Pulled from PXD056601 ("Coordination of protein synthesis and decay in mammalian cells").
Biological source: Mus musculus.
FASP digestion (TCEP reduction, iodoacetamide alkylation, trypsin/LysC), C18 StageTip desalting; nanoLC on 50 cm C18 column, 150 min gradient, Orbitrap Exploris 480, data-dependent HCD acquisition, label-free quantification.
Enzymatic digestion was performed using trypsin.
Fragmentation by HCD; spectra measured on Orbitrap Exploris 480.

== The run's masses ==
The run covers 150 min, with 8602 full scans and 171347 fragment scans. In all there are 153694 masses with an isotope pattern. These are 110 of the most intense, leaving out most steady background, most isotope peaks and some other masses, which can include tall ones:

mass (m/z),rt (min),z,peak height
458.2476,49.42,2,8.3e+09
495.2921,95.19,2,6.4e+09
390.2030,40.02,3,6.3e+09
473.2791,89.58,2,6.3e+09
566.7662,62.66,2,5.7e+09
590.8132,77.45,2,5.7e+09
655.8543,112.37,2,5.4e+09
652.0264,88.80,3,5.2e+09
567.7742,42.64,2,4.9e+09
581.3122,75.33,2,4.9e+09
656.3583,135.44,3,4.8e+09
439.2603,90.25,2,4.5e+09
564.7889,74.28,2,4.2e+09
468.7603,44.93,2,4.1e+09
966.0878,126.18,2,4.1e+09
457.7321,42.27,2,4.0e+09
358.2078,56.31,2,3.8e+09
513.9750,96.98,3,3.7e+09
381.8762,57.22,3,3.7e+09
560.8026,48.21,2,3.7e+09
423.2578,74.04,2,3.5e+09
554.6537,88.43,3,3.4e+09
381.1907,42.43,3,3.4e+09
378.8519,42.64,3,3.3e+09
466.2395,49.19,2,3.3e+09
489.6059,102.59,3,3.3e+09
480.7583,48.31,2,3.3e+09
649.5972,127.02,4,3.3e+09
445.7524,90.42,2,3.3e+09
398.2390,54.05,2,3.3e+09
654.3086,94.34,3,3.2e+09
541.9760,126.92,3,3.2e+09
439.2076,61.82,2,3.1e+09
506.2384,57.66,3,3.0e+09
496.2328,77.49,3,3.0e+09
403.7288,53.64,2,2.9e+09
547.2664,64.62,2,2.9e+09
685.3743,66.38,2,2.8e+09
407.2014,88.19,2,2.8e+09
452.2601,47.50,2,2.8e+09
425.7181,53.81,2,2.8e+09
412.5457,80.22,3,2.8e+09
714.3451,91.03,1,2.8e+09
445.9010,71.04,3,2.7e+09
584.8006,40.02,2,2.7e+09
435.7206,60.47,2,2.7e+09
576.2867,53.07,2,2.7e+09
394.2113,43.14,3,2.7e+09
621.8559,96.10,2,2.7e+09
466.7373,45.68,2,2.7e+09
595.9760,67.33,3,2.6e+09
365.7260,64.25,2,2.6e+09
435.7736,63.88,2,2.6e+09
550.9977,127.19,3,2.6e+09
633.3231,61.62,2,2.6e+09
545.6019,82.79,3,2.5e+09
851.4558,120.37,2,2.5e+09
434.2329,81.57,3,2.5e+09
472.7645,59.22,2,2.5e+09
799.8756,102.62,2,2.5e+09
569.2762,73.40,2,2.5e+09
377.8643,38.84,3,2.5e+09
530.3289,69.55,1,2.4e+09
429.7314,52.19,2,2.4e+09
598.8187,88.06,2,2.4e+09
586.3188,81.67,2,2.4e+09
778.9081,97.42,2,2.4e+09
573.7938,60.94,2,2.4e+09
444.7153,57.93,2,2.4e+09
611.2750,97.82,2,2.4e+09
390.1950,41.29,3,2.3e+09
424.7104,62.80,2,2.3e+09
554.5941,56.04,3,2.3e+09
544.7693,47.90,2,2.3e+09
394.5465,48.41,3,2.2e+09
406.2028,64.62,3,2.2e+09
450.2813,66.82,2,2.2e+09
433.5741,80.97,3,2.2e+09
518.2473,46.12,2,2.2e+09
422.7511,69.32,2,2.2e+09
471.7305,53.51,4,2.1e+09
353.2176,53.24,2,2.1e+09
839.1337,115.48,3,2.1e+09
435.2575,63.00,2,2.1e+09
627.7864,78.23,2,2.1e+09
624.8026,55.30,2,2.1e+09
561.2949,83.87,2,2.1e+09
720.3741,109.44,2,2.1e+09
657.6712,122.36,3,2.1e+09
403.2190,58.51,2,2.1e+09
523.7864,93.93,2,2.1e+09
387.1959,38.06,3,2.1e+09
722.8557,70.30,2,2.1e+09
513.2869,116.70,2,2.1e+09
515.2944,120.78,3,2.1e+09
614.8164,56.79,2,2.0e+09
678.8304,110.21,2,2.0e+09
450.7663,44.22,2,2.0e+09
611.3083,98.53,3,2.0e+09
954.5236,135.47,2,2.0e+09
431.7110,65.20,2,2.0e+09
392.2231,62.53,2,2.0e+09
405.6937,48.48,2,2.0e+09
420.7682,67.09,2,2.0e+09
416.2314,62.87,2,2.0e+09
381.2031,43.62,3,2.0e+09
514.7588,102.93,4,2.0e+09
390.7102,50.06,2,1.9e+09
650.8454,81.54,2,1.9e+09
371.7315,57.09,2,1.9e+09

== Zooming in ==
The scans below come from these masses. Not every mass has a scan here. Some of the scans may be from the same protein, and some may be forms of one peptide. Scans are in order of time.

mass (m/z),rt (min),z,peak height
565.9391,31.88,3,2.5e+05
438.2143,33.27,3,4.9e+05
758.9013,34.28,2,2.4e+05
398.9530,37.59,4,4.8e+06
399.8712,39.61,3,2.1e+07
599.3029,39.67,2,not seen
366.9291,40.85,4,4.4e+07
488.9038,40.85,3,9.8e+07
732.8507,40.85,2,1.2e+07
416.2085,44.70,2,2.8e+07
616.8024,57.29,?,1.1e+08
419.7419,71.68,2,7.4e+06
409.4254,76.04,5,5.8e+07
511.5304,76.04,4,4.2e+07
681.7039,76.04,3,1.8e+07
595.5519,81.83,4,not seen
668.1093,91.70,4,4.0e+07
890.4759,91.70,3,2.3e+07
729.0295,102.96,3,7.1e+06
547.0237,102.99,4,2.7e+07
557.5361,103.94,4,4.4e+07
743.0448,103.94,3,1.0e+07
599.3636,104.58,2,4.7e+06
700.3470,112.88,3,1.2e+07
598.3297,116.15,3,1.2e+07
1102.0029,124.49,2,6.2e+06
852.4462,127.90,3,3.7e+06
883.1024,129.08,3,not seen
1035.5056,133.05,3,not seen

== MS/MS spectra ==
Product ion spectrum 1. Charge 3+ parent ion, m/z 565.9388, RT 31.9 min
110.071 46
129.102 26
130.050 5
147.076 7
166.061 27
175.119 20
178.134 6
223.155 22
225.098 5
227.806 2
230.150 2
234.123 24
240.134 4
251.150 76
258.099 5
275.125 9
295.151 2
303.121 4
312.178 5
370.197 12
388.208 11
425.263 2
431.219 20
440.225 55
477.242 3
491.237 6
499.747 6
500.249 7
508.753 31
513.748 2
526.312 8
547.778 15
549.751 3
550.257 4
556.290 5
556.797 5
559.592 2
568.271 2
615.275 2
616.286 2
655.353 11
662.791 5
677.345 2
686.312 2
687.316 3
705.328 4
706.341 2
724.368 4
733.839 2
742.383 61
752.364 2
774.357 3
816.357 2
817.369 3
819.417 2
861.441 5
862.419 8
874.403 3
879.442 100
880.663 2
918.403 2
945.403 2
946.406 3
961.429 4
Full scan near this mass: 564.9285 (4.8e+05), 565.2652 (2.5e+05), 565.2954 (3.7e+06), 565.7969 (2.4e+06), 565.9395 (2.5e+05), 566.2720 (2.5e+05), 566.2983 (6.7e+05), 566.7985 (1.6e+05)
Call: TKAAPEHSGPQDTSGGR
Assignment confidence: 99%
Protein: RNA polymerase II subunit A C-terminal domain phosphatase (Ctdp1, Q7TSG2)
Annotation: 175.119 is y1 | 477.242 is y5 | 817.369 is y8 | 874.403 is y9 | 961.429 is y10 | 549.751 is y11++ | 662.791 is y13++ | 733.839 is y15++ | 230.150 is b2 | 879.442 is b9 | 440.225 is b9++ | 862.419 is b9-NH3 | 431.219 is b9-H2O++ | 240.134 is internal AAP | 110.071 is imm H | 550.257 is y11++ iso1
Probable co-eluting peptide: LHHSETLHR/2 at m/z 565.30, with 251.150 is b2 | 312.178 is y2 | 388.208 is b3 | 425.263 is y3 | 526.312 is y4 | 655.353 is y5 | 705.328 is b6 | 742.383 is y6

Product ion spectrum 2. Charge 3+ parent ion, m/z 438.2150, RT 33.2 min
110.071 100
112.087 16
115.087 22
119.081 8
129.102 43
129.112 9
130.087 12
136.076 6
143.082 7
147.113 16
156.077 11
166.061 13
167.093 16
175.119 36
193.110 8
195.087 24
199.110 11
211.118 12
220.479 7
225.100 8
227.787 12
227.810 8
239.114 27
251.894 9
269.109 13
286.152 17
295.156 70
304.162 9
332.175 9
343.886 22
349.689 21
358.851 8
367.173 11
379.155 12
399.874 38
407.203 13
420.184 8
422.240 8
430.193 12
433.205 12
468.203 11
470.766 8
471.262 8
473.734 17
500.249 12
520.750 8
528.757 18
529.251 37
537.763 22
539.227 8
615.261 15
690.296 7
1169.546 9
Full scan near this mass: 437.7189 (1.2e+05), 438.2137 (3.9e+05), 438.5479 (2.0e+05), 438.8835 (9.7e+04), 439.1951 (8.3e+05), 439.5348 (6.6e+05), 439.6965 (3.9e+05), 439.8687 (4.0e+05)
Call: THQIEDERER
Assignment confidence: 90%
Protein: 2-phosphoxylose phosphatase 1 (Pxylp1, Q8BHA9)
Annotation: 175.119 is y1 | 304.162 is y2 | 295.156 is y4++ | 473.734 is y7++ | 537.763 is y8++ | 239.114 is b2 | 367.173 is b3 | 286.152 is y2-H2O | 528.757 is y8-H2O++ | 529.251 is y8-NH3++ | 211.118 is a2 | 110.071 is imm H | 112.087 is imm R-NH3 | 129.112 is imm R

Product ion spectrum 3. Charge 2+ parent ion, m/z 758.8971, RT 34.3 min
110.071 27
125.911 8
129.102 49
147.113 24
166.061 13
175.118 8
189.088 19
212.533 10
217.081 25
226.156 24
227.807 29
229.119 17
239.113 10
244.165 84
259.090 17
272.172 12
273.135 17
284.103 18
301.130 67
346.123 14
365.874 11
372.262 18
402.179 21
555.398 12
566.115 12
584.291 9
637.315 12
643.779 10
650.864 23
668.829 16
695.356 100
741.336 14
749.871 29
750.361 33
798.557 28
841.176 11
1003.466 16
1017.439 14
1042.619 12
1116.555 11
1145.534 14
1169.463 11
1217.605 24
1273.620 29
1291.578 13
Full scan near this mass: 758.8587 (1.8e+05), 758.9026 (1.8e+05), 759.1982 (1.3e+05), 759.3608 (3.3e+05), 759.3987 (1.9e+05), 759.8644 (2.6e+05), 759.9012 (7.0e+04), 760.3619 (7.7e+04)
Call: SEEEEDGKLKKPK
Assignment confidence: 99%
Protein: DNA topoisomerase 1 (Top1, Q04750)
Annotation: 147.113 is y1 | 244.165 is y2 | 372.262 is y3 | 798.557 is y7 | 1042.619 is y9 | 650.864 is y11++ | 217.081 is b2 | 346.123 is b3 | 1017.439 is b9 | 1145.534 is b10 | 1273.620 is b11 | 637.315 is b11++ | 129.102 is y1-H2O | 226.156 is y2-H2O | 189.088 is a2

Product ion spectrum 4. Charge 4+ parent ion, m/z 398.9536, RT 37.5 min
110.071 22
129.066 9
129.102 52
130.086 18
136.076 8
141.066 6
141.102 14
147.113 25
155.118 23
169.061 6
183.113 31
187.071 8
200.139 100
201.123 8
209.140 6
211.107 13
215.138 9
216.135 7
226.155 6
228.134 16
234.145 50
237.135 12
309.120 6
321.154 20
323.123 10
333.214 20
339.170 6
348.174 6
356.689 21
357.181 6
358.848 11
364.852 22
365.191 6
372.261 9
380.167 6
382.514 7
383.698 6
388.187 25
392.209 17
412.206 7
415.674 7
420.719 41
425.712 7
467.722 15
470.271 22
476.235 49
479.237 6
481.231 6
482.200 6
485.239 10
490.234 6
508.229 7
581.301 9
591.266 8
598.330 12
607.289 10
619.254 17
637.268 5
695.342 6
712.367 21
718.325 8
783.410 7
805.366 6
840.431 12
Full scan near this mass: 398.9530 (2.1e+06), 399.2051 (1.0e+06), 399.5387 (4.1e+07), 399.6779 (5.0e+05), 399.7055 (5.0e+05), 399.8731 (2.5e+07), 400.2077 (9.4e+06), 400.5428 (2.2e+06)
Call: LRDEDDADYKPKK
Assignment confidence: 60%
Protein: DNA topoisomerase 1 (Top1, Q04750), if the peptide is right
Annotation: 147.113 is y1 | 372.261 is y3 | 129.102 is y1-H2O | 130.086 is y1-NH3 | 136.076 is imm Y
Probable co-eluting peptide: NLEGANQHVSK/3 at m/z 399.54, with 228.134 is b2 | 234.145 is y2 | 333.214 is y3 | 470.271 is y4 | 485.239 is b5 | 598.330 is y5 | 783.410 is y7 | 840.431 is y8

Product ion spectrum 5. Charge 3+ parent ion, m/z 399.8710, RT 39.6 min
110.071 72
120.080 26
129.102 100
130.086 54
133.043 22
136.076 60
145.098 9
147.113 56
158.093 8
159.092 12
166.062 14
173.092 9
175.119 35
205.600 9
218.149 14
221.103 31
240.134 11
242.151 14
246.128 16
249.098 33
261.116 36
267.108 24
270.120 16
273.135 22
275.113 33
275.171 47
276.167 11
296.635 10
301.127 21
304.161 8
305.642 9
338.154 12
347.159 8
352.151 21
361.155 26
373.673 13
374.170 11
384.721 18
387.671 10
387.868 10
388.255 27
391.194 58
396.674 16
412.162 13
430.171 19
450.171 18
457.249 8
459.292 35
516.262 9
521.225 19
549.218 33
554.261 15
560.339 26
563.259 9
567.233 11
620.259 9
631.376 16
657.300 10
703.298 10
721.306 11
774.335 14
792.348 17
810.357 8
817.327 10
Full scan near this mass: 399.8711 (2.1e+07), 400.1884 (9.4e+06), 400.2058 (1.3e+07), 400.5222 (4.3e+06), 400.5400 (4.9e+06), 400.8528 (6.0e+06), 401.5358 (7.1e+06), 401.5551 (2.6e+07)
Call: EHYHATALGAK
Assignment confidence: 99%
Protein: RNA polymerase II subunit A C-terminal domain phosphatase (Ctdp1, Q7TSG2)
Annotation: 147.113 is y1 | 218.149 is y2 | 275.171 is y3 | 388.255 is y4 | 459.292 is y5 | 560.339 is y6 | 631.376 is y7 | 384.721 is y8++ | 267.108 is b2 | 430.171 is b3 | 567.233 is b4 | 810.357 is b7 | 129.102 is y1-H2O | 130.086 is y1-NH3 | 457.249 is y9-H2O++ | 249.098 is b2-H2O | 412.162 is b3-H2O | 549.218 is b4-H2O | 275.113 is b4-H2O++ | 620.259 is b5-H2O | 721.306 is b6-H2O | 361.155 is b6-H2O++ | 792.348 is b7-H2O | 396.674 is b7-H2O++ | 145.098 is internal AT-CO | 173.092 is internal AT | 242.151 is internal ALG | 273.135 is internal HY-CO | 301.127 is internal HY | 110.071 is imm H | 136.076 is imm Y

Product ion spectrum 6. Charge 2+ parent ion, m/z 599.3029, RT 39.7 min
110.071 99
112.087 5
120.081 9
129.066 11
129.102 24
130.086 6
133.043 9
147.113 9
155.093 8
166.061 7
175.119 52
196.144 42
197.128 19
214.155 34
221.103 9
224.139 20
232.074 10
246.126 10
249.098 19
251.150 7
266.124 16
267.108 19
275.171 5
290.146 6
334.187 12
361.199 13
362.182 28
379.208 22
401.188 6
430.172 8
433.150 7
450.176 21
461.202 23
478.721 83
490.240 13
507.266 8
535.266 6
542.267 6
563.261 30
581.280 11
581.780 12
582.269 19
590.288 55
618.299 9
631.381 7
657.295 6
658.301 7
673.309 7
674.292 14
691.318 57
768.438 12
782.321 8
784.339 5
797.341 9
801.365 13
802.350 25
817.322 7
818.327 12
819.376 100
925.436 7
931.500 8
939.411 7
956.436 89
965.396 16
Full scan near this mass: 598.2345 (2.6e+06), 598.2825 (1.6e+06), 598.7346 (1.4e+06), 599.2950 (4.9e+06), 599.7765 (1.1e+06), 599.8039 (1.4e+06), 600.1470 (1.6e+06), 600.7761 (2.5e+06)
The same neutral mass as scan 5, at another charge and at about the same time. Recurring here: scan 5's b2, b3, y1, y3 and y7.
Call: EHYHATALGAK
Assignment confidence: 99%
Protein: RNA polymerase II subunit A C-terminal domain phosphatase (Ctdp1, Q7TSG2)
Annotation: 147.113 is y1 | 275.171 is y3 | 631.381 is y7 | 768.438 is y8 | 931.500 is y9 | 267.108 is b2 | 430.172 is b3 | 129.102 is y1-H2O | 130.086 is y1-NH3 | 249.098 is b2-H2O | 110.071 is imm H
Probable co-eluting peptide: QIHQQLC[+57.0215]DR/2 at m/z 599.29, with 175.119 is y1 | 290.146 is y2 | 379.208 is b3 | 450.176 is y3 | 507.266 is b4 | 563.261 is y4 | 691.318 is y5 | 819.376 is y6 | 956.436 is y7

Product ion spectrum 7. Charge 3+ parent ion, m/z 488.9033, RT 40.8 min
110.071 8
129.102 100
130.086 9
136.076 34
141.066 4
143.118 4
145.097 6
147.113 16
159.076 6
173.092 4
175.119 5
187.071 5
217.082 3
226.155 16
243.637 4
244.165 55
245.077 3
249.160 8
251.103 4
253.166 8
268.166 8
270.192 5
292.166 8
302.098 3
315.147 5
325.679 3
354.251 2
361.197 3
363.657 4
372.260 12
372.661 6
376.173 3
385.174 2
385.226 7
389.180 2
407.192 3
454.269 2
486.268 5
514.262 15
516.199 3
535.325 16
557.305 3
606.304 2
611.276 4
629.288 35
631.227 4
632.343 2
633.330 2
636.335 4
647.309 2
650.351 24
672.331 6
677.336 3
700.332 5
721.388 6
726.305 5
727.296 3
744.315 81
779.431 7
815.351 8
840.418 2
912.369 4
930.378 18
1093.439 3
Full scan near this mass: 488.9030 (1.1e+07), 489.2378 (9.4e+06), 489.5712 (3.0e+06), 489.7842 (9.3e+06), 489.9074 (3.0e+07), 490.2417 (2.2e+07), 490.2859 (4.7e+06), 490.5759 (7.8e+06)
Call: LRDEDDADYKPK
Assignment confidence: 99%
Protein: DNA topoisomerase 1 (Top1, Q04750)
Annotation: 147.113 is y1 | 244.165 is y2 | 372.260 is y3 | 535.325 is y4 | 268.166 is y4++ | 650.351 is y5 | 325.679 is y5++ | 721.388 is y6 | 361.197 is y6++ | 270.192 is b2 | 514.262 is b4 | 629.288 is b5 | 315.147 is b5++ | 744.315 is b6 | 372.661 is b6++ | 815.351 is b7 | 930.378 is b8 | 1093.439 is b9 | 611.276 is b10++ | 129.102 is y1-H2O | 130.086 is y1-NH3 | 226.155 is y2-H2O | 354.251 is y3-H2O | 632.343 is y5-H2O | 253.166 is b2-NH3 | 726.305 is b6-H2O | 363.657 is b6-H2O++ | 912.369 is b8-H2O | 486.268 is a4 | 159.076 is internal DA-CO | 187.071 is internal DA | 217.082 is internal DE-CO | 245.077 is internal DE | 292.166 is internal YK | 302.098 is internal DDA | 407.192 is internal DYK | 136.076 is imm Y

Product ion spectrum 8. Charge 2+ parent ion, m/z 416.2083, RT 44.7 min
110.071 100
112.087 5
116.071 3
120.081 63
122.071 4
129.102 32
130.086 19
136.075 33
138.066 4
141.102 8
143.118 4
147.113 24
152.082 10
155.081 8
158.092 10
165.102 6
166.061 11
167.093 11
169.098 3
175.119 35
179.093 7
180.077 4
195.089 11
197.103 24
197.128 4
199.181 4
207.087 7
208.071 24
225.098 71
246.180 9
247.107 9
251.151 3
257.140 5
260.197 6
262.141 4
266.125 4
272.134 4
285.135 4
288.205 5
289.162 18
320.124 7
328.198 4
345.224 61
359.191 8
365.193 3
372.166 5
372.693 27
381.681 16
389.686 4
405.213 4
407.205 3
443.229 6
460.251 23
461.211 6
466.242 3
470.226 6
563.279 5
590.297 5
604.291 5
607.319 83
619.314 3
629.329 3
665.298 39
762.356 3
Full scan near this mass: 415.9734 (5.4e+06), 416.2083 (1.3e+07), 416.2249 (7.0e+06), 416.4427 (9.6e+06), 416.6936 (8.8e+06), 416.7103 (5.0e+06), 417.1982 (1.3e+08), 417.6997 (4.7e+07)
Call: SHFDGIR
Assignment confidence: 99%
Protein: Striatin (Strn, O55106)
Annotation: 175.119 is y1 | 288.205 is y2 | 345.224 is y3 | 460.251 is y4 | 607.319 is y5 | 372.693 is y6++ | 225.098 is b2 | 372.166 is b3 | 158.092 is y1-NH3 | 328.198 is y3-NH3 | 443.229 is y4-NH3 | 590.297 is y5-NH3 | 207.087 is b2-H2O | 197.103 is a2 | 407.205 is prec-H2O++ | 257.140 is internal HF-CO | 285.135 is internal HF | 320.124 is internal FDG | 110.071 is imm H | 112.087 is imm R-NH3 | 120.081 is imm F

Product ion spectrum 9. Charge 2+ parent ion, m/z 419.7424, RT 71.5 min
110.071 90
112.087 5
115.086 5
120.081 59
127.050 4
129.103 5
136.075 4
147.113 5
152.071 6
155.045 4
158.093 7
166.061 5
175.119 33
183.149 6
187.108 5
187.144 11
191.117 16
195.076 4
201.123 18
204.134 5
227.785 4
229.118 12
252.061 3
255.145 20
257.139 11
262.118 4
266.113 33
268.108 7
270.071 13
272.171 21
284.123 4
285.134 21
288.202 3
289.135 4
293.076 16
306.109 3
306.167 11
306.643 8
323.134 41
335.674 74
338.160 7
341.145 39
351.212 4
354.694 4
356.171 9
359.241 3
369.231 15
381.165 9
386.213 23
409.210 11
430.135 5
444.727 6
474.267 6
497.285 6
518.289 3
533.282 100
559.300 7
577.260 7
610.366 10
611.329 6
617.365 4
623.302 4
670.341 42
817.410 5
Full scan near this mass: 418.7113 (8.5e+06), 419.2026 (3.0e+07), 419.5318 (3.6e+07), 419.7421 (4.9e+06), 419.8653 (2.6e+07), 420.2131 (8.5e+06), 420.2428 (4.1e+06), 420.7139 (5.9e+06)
Call: DLLQPPR
Assignment confidence: 95%
Protein: Protein O-glucosyltransferase 3 (Poglut3, G5E897)
Annotation: 175.119 is y1 | 272.171 is y2 | 369.231 is y3 | 497.285 is y4 | 610.366 is y5 | 229.118 is b2 | 158.093 is y1-NH3 | 255.145 is y2-NH3 | 351.212 is y3-H2O | 201.123 is a2 | 112.087 is imm R-NH3

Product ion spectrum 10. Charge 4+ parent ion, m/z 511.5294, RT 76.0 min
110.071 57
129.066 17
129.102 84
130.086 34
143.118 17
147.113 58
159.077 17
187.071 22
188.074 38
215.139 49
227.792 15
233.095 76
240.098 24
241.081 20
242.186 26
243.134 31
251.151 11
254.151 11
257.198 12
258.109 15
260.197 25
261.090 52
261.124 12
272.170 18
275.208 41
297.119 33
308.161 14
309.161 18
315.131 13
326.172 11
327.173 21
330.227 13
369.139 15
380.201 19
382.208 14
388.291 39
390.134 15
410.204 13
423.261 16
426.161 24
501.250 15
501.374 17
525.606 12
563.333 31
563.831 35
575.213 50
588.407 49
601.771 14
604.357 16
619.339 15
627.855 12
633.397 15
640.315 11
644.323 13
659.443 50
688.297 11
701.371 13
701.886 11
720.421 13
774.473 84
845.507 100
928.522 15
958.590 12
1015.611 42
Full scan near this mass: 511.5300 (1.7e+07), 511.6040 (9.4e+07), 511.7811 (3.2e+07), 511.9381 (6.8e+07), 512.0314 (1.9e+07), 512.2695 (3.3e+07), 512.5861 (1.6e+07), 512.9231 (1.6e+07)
Call: IEILHGSEHVAHSPYILK
Assignment confidence: 90%
Protein: Protein O-glucosyltransferase 3 (Poglut3, G5E897)
Annotation: 147.113 is y1 | 260.197 is y2 | 633.397 is y5 | 720.421 is y6 | 928.522 is y8 | 525.606 is y14+++ | 243.134 is b2 | 129.102 is y1-H2O | 130.086 is y1-NH3 | 242.186 is y2-H2O | 215.139 is a2 | 110.071 is imm H
Probable co-eluting peptide: MEEQGLADASLLKK/3 at m/z 511.60, with 261.090 is b2 | 275.208 is y2 | 388.291 is y3 | 390.134 is b3 | 501.374 is y4 | 575.213 is b5 | 588.407 is y5 | 659.443 is y6 | 688.297 is b6 | 774.473 is y7 | 845.507 is y8 | 958.590 is y9 | 1015.611 is y10

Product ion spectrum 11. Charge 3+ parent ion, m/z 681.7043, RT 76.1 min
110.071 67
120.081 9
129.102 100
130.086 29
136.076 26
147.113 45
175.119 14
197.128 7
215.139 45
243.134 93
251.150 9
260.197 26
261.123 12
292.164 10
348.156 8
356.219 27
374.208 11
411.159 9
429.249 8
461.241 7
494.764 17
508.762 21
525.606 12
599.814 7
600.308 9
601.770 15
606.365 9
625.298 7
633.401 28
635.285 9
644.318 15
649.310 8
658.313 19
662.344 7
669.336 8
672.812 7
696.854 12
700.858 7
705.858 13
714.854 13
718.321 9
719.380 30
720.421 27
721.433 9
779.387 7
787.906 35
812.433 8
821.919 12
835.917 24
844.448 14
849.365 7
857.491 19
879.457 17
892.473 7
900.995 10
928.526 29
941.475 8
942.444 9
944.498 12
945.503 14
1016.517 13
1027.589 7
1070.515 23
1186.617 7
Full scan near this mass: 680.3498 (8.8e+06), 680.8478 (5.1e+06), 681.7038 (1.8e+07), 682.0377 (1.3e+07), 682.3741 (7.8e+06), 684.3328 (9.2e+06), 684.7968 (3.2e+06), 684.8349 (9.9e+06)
The same neutral mass as scan 10, in a different charge state and at about the same time. The peaks in common include that scan's b2, y1, y2, y5, y6 and y8.
Call: IEILHGSEHVAHSPYILK
Assignment confidence: 99%
Protein: Protein O-glucosyltransferase 3 (Poglut3, G5E897)
Annotation: 147.113 is y1 | 260.197 is y2 | 633.401 is y5 | 720.421 is y6 | 857.491 is y7 | 429.249 is y7++ | 928.526 is y8 | 1027.589 is y9 | 719.380 is y13++ | 787.906 is y14++ | 844.448 is y15++ | 900.995 is y16++ | 243.134 is b2 | 356.219 is b3 | 606.365 is b5 | 879.457 is b8 | 1016.517 is b9 | 508.762 is b9++ | 1186.617 is b11 | 662.344 is b12++ | 705.858 is b13++ | 835.917 is b15++ | 892.473 is b16++ | 129.102 is y1-H2O | 130.086 is y1-NH3 | 779.387 is y14-NH3++ | 696.854 is b13-H2O++ | 215.139 is a2 | 251.150 is internal LH | 261.123 is internal PY | 348.156 is internal SPY | 374.208 is internal PYI | 461.241 is internal SPYI | 110.071 is imm H | 136.076 is imm Y

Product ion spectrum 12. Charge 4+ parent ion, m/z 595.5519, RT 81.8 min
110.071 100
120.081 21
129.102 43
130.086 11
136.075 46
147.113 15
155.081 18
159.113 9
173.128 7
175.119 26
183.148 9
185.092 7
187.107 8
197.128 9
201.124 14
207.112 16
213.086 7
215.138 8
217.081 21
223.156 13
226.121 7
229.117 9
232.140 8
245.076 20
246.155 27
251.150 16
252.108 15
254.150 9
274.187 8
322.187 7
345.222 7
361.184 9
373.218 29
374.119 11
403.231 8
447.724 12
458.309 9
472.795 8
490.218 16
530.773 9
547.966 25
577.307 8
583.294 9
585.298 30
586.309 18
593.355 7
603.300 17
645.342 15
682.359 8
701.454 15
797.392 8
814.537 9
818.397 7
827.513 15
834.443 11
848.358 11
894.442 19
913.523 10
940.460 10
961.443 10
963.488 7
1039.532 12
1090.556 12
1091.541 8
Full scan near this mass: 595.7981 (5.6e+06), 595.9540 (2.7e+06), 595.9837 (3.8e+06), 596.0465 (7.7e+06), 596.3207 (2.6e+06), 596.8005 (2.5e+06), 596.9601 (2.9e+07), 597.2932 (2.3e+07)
Call: LPGMSPANPSLHSPVPDVSHSPR
Assignment confidence: 90%
Protein: Mediator of RNA polymerase II transcription subunit 14 (Med14, A2ABV5)
Annotation: 175.119 is y1 | 682.359 is y6 | 797.392 is y7 | 894.442 is y8 | 447.724 is y8++ | 1090.556 is y10 | 583.294 is b6 | 183.148 is a2 | 110.071 is imm H

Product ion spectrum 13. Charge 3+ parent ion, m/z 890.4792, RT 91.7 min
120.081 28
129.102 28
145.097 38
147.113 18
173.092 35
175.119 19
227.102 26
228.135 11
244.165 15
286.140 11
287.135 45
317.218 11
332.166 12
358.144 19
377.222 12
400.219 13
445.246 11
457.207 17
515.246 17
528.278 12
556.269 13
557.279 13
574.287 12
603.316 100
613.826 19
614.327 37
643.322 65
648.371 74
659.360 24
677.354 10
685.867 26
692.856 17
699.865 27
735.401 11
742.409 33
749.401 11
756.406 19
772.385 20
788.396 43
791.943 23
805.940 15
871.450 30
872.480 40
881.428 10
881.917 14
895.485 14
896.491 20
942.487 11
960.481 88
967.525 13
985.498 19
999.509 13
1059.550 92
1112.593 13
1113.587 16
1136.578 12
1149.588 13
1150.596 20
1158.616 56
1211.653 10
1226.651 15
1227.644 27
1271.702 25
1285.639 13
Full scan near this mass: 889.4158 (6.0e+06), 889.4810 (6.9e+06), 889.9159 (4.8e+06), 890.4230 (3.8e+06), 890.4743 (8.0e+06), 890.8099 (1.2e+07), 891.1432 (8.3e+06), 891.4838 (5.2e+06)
Call: TANLDKEVNKGDILVVATGQPEMVK
Assignment confidence: 99%
Protein: C-1-tetrahydrofolate synthase, cytoplasmic (Mthfd1, Q922D8)
Annotation: 147.113 is y1 | 377.222 is y3 | 603.316 is y5 | 788.396 is y7 | 960.481 is y9 | 1059.550 is y10 | 1158.616 is y11 | 1271.702 is y12 | 173.092 is b2 | 287.135 is b3 | 400.219 is b4 | 515.246 is b5 | 772.385 is b7 | 871.450 is b8 | 985.498 is b9 | 1113.587 is b10 | 1285.639 is b12 | 643.322 is b12++ | 699.865 is b13++ | 756.406 is b14++ | 805.940 is b15++ | 129.102 is y1-H2O | 145.097 is a2 | 227.102 is internal PE | 228.135 is internal NL | 286.140 is internal GDI | 358.144 is internal PEM

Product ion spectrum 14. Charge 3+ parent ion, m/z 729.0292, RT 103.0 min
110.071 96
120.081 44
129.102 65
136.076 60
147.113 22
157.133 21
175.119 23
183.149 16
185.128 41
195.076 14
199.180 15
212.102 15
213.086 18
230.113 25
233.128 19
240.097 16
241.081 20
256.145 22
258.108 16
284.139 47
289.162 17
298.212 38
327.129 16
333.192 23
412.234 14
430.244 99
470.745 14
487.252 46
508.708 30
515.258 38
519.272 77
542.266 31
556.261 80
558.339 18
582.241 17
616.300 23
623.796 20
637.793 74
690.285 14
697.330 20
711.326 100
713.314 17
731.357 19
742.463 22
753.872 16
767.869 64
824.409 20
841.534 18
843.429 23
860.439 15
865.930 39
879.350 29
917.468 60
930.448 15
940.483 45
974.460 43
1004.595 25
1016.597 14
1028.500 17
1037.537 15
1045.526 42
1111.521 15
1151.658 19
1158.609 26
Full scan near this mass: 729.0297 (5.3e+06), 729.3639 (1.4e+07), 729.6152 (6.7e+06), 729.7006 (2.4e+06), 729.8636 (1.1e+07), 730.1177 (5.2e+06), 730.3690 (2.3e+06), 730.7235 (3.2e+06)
Call: QESPYYEHFYVALKPWK
Assignment confidence: 99%
Protein: Protein O-glucosyltransferase 3 (Poglut3, G5E897)
Annotation: 147.113 is y1 | 333.192 is y2 | 430.244 is y3 | 558.339 is y4 | 742.463 is y6 | 841.534 is y7 | 1004.595 is y8 | 1151.658 is y9 | 258.108 is b2 | 129.102 is y1-H2O | 412.234 is y3-H2O | 240.097 is b2-H2O | 241.081 is b2-NH3 | 327.129 is b3-H2O | 879.350 is b7-H2O | 508.708 is b8-H2O++ | 582.241 is b9-H2O++ | 713.314 is b11-H2O++ | 230.113 is a2 | 690.285 is internal PYYEH | 110.071 is imm H | 120.081 is imm F | 136.076 is imm Y
Probable co-eluting peptide: YLRAEPEDHYFLLTEPPLNTPENR/4 at m/z 729.36, with 175.119 is y1 | 289.162 is y2 | 515.258 is y4 | 616.300 is y5 | 843.429 is y7 | 940.483 is y8 | 974.460 is b8 | 1037.537 is y9 | 1111.521 is b9

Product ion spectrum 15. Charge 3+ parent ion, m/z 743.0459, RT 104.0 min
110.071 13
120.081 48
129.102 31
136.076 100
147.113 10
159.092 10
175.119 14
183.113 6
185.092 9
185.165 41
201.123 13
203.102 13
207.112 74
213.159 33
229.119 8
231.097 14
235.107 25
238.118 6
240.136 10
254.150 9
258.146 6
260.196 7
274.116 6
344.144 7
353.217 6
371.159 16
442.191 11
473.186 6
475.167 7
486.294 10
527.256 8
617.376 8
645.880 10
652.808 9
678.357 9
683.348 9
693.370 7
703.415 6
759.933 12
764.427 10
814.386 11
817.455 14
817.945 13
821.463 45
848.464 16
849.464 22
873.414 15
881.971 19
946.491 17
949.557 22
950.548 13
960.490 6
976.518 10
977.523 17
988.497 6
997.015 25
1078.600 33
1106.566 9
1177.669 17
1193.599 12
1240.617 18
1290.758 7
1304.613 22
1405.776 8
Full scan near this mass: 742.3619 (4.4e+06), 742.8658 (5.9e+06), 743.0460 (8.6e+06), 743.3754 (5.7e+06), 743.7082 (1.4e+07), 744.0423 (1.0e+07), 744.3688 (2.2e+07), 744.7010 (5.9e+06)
Call: AYTEEDLDLVEKGFSNLRK
Assignment confidence: 99%
Protein: C-1-tetrahydrofolate synthase, cytoplasmic (Mthfd1, Q922D8)
Annotation: 147.113 is y1 | 617.376 is y5 | 821.463 is y7 | 949.557 is y8 | 1078.600 is y9 | 1177.669 is y10 | 1290.758 is y11 | 645.880 is y11++ | 1405.776 is y12 | 759.933 is y13++ | 817.455 is y14++ | 881.971 is y15++ | 946.491 is y16++ | 997.015 is y17++ | 235.107 is b2 | 129.102 is y1-H2O | 988.497 is y17-NH3++ | 207.112 is a2 | 185.165 is internal LV-CO | 201.123 is internal DL-CO | 203.102 is internal TE-CO | 213.159 is internal LV | 229.119 is internal DL | 231.097 is internal TE | 240.136 is internal EK-H2O | 258.146 is internal EK | 344.144 is internal DLD | 473.186 is internal EDLD | 475.167 is internal TEED | 120.081 is imm F | 136.076 is imm Y

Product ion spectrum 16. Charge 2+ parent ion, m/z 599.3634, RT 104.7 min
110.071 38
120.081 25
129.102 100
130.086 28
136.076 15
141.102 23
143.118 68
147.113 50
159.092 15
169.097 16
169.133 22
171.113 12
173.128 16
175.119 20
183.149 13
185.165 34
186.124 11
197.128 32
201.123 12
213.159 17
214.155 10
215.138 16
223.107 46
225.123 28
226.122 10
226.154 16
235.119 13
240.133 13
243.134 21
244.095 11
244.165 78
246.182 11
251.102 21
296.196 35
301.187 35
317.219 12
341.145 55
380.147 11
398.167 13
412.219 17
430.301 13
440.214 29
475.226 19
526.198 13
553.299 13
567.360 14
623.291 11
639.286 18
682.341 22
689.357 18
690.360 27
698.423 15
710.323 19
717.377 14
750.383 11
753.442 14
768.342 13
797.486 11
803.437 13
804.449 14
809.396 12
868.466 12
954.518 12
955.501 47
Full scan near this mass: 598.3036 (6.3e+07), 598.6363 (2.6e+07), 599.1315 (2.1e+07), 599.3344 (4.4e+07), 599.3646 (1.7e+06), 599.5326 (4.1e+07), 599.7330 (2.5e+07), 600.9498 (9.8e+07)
Call: no confident match

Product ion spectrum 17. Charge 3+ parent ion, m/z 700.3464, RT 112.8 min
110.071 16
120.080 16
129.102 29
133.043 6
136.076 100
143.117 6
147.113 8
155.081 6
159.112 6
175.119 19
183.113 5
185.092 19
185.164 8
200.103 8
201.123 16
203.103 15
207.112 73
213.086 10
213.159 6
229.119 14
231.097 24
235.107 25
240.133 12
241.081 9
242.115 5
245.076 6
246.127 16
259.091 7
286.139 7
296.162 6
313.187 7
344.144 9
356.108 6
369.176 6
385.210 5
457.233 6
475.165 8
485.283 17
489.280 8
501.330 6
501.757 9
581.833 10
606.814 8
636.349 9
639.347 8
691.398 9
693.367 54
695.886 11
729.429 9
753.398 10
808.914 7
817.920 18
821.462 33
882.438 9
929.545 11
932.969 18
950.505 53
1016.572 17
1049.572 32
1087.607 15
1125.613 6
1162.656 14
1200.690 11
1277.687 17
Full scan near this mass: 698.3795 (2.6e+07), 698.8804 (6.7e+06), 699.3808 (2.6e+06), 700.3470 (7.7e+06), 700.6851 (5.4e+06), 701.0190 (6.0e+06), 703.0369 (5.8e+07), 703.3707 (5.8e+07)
Compared with scan 15, the neutral mass is about 128.10 Da lighter. Shared peaks include that scan's b2. Shifted by that mass: that scan's y5 to 489.280 (y4 here), y7 to 693.367 (y6 here), y8 to 821.462 (y7 here), y9 to 950.505 (y8 here), y10 to 1049.572 (y9 here).
Call: AYTEEDLDLVEKGFSNLR
Assignment confidence: 99%
Protein: C-1-tetrahydrofolate synthase, cytoplasmic (Mthfd1, Q922D8)
Annotation: 175.119 is y1 | 489.280 is y4 | 636.349 is y5 | 693.367 is y6 | 821.462 is y7 | 950.505 is y8 | 1049.572 is y9 | 1162.656 is y10 | 581.833 is y10++ | 1277.687 is y11 | 639.347 is y11++ | 695.886 is y12++ | 753.398 is y13++ | 817.920 is y14++ | 882.438 is y15++ | 932.969 is y16++ | 235.107 is b2 | 808.914 is y14-H2O++ | 207.112 is a2 | 185.164 is internal LV-CO | 201.123 is internal DL-CO | 203.103 is internal TE-CO | 213.086 is internal TE-H2O | 213.159 is internal LV | 229.119 is internal DL | 231.097 is internal TE | 241.081 is internal EE-H2O | 245.076 is internal ED | 259.091 is internal EE | 344.144 is internal DLD | 475.165 is internal TEED | 120.080 is imm F | 136.076 is imm Y
Probable co-eluting peptide: QALASSILDQVVR/2 at m/z 700.40, with 200.103 is b2 | 313.187 is b3 | 729.429 is y6 | 929.545 is y8 | 1016.572 is y9 | 1087.607 is y10 | 1200.690 is y11

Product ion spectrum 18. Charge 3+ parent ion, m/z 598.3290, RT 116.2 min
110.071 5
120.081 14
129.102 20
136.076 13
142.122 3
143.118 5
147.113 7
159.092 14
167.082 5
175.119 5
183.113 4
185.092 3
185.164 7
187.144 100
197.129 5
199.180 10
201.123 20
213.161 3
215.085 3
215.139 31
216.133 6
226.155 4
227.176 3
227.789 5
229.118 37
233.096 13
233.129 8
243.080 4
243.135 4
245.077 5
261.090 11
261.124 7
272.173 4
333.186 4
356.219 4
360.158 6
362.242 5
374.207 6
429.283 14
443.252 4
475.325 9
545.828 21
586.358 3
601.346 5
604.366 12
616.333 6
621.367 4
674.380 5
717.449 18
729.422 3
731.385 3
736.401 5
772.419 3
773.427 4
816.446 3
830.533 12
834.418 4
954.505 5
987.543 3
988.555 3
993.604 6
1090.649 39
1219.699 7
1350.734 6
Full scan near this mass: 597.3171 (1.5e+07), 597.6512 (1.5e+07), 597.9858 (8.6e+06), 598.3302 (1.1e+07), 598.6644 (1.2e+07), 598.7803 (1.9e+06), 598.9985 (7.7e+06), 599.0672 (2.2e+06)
Call: TLVEMEPYLLELSKK
Assignment confidence: 99%
Protein: Diphthine--ammonia ligase (Dph6, Q9CQ28)
Annotation: 147.113 is y1 | 362.242 is y3 | 475.325 is y4 | 604.366 is y5 | 717.449 is y6 | 830.533 is y7 | 993.604 is y8 | 1090.649 is y9 | 545.828 is y9++ | 1219.699 is y10 | 1350.734 is y11 | 215.139 is b2 | 443.252 is b4 | 129.102 is y1-H2O | 586.358 is y5-H2O | 601.346 is y10-H2O++ | 731.385 is y12-H2O++ | 197.129 is b2-H2O | 187.144 is a2 | 183.113 is internal LS-H2O | 185.164 is internal LV-CO | 199.180 is internal LL-CO | 201.123 is internal LS | 213.161 is internal LV | 216.133 is internal SK | 227.176 is internal LL | 229.118 is internal VE | 233.096 is internal EM-CO | 233.129 is internal PY-CO | 243.080 is internal EM-H2O | 243.135 is internal LE | 261.090 is internal EM | 261.124 is internal PY | 356.219 is internal LLE | 360.158 is internal VEM | 374.207 is internal PYL | 616.333 is internal PYLLE | 729.422 is internal PYLLEL | 136.076 is imm Y

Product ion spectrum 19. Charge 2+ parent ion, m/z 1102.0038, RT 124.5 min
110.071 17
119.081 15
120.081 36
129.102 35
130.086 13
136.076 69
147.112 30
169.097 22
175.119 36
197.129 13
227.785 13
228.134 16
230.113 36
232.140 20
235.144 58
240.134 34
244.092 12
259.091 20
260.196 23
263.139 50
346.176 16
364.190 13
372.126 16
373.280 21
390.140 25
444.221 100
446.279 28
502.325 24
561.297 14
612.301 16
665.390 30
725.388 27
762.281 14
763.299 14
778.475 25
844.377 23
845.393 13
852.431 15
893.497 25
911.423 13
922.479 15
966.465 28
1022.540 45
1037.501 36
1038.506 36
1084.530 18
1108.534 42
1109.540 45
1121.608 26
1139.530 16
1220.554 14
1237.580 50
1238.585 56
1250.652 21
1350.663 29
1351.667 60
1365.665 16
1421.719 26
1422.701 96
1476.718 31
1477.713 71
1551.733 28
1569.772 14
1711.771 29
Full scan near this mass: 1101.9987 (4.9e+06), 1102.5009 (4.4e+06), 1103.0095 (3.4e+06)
Call: VYTQC[+57.0215]EGDEVEDLYELLK
Assignment confidence: 99%
Protein: Diphthine--ammonia ligase (Dph6, Q9CQ28)
Annotation: 147.112 is y1 | 260.196 is y2 | 373.280 is y3 | 502.325 is y4 | 665.390 is y5 | 778.475 is y6 | 893.497 is y7 | 1022.540 is y8 | 1121.608 is y9 | 1250.652 is y10 | 1365.665 is y11 | 1422.701 is y12 | 1551.733 is y13 | 1711.771 is y14 | 263.139 is b2 | 364.190 is b3 | 129.102 is y1-H2O | 130.086 is y1-NH3 | 911.423 is y15-H2O++ | 346.176 is b3-H2O | 763.299 is b6-H2O | 235.144 is a2 | 136.076 is imm Y

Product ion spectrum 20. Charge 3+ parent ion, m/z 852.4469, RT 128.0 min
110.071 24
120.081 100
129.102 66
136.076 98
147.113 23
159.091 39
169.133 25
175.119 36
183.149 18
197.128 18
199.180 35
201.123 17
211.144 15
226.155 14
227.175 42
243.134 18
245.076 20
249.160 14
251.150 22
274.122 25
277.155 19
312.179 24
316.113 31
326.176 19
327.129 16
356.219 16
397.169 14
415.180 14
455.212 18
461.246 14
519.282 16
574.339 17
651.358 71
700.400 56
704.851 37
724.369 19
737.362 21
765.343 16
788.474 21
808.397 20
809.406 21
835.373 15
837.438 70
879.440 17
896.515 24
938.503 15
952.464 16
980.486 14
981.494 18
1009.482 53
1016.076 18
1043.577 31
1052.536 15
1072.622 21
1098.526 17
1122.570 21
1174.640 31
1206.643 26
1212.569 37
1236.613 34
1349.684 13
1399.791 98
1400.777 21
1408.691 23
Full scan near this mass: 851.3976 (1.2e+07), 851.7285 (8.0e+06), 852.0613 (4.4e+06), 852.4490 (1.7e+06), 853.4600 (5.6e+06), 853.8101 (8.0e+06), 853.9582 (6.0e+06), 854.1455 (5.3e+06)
Call: KVTLPDLEFYINLGDWPLEHR
Assignment confidence: 99%
Protein: Protein O-glucosyltransferase 3 (Poglut3, G5E897)
Annotation: 175.119 is y1 | 312.179 is y2 | 651.358 is y5 | 837.438 is y6 | 952.464 is y7 | 1009.482 is y8 | 1122.570 is y9 | 1236.613 is y10 | 896.515 is b8 | 1043.577 is b9 | 1206.643 is b10 | 211.144 is b2-NH3 | 455.212 is internal PDLE | 765.343 is internal PDLEFY | 110.071 is imm H | 120.081 is imm F | 136.076 is imm Y | 159.091 is imm W

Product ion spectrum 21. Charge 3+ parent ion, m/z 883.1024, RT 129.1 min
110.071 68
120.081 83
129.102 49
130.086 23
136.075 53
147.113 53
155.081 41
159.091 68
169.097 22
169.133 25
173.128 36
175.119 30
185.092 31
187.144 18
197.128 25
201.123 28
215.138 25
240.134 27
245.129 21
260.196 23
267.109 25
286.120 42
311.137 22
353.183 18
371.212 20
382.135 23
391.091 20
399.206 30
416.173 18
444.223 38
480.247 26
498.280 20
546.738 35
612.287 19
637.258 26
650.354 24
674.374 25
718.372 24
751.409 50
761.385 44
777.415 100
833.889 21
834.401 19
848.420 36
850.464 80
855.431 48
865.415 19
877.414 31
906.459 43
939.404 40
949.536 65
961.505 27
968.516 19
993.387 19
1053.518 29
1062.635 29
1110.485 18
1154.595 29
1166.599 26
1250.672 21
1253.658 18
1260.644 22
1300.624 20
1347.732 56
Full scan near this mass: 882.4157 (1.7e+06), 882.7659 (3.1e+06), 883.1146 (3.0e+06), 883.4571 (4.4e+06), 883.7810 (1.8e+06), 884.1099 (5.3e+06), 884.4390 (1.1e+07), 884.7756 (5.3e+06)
Call: HEDPSAWSTVLAVVWLHANGTDLK picked at isotope +1
Assignment confidence: 35%
Protein: von Willebrand factor A domain-containing protein 5A (Vwa5a, Q99KC8), if the peptide is right
Annotation: 147.113 is y1 | 260.196 is y2 | 718.372 is y7 | 855.431 is y8 | 968.516 is y9 | 1154.595 is y10 | 1253.658 is y11 | 267.109 is b2 | 382.135 is b3 | 637.258 is b6 | 1110.485 is b10 | 612.287 is b11++ | 129.102 is y1-H2O | 130.086 is y1-NH3 | 546.738 is b10-H2O++ | 110.071 is imm H | 159.091 is imm W

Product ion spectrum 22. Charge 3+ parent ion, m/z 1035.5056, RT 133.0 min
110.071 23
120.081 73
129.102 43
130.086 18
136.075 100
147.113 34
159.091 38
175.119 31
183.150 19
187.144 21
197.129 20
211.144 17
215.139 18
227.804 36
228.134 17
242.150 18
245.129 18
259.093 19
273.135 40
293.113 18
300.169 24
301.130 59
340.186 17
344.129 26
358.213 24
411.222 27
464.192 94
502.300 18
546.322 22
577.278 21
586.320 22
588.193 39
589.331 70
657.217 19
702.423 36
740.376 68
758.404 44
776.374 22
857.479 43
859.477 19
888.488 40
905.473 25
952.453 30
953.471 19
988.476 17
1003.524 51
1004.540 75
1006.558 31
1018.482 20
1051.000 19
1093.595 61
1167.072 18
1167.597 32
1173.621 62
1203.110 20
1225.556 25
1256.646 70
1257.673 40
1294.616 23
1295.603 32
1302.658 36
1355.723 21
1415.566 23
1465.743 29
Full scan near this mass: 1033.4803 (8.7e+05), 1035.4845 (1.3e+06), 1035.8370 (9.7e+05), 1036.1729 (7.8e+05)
Call: VPLEATFVFPMDEDSAVYSFEALVDGKK
Assignment confidence: 90%
Protein: von Willebrand factor A domain-containing protein 5A (Vwa5a, Q99KC8)
Annotation: 147.113 is y1 | 546.322 is y5 | 859.477 is y8 | 1006.558 is y9 | 1093.595 is y10 | 1256.646 is y11 | 1355.723 is y12 | 1051.000 is y19++ | 197.129 is b2 | 758.404 is b7 | 857.479 is b8 | 1004.540 is b9 | 129.102 is y1-H2O | 130.086 is y1-NH3 | 340.186 is internal PLE | 344.129 is internal PMD | 411.222 is internal PLEA | 588.193 is internal PMDED | 120.081 is imm F | 136.075 is imm Y

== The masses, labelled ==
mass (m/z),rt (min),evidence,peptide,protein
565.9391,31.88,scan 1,TKAAPEHSGPQDTSGGR,Ctdp1
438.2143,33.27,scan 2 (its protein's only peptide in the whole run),THQIEDERER,Pxylp1 (rests on one peptide)
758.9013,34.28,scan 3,SEEEEDGKLKKPK,Top1
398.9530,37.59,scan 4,LRDEDDADYKPKK (uncertain),"Top1, if the peptide is right"
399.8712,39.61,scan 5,EHYHATALGAK,Ctdp1
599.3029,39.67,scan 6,EHYHATALGAK,Ctdp1
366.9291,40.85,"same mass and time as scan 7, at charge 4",LRDEDDADYKPK,Top1
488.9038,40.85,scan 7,LRDEDDADYKPK,Top1
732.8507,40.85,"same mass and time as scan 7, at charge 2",LRDEDDADYKPK,Top1
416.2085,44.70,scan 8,SHFDGIR,Strn
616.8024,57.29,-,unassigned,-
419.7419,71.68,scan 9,DLLQPPR,Poglut3
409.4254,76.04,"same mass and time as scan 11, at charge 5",IEILHGSEHVAHSPYILK,Poglut3
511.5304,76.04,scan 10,IEILHGSEHVAHSPYILK,Poglut3
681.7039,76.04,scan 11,IEILHGSEHVAHSPYILK,Poglut3
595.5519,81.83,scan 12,LPGMSPANPSLHSPVPDVSHSPR,Med14
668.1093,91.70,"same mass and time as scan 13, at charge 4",TANLDKEVNKGDILVVATGQPEMVK,Mthfd1
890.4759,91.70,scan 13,TANLDKEVNKGDILVVATGQPEMVK,Mthfd1
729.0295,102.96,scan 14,QESPYYEHFYVALKPWK,Poglut3
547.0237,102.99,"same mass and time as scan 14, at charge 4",QESPYYEHFYVALKPWK,Poglut3
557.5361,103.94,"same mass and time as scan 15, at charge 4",AYTEEDLDLVEKGFSNLRK,Mthfd1
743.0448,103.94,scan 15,AYTEEDLDLVEKGFSNLRK,Mthfd1
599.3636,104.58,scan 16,unassigned,-
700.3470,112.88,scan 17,AYTEEDLDLVEKGFSNLR,Mthfd1
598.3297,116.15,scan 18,TLVEMEPYLLELSKK,Dph6
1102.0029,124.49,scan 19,VYTQC[+57.0215]EGDEVEDLYELLK,Dph6
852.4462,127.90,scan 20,KVTLPDLEFYINLGDWPLEHR,Poglut3
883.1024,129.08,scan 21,HEDPSAWSTVLAVVWLHANGTDLK picked at isotope +1 (only a guess),"Vwa5a, if the peptide is right"
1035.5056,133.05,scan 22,VPLEATFVFPMDEDSAVYSFEALVDGKK,Vwa5a

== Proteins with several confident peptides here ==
- Scans 1, 5 and 6: 2 peptides of RNA polymerase II subunit A C-terminal domain phosphatase (Ctdp1, Q7TSG2). These scans cover residues 482-498 and 646-656 of its 960 residues.
- Scans 3 and 7: 2 peptides of DNA topoisomerase 1 (Top1, Q04750). These scans cover residues 141-152 and 167-179 of its 767 residues. Scan 4 may belong here too.
- Scans 9, 10, 11, 14 and 20: 4 peptides of Protein O-glucosyltransferase 3 (Poglut3, G5E897). These scans cover residues 111-128, 224-244, 391-407 and 446-452 of its 503 residues.
- Scans 13, 15 and 17: 3 peptides of C-1-tetrahydrofolate synthase, cytoplasmic (Mthfd1, Q922D8). These scans cover residues 199-223 and 722-740 of its 935 residues.
- Scans 18 and 19: 2 peptides of Diphthine--ammonia ligase (Dph6, Q9CQ28). These scans cover residues 84-101 and 179-193 of its 267 residues.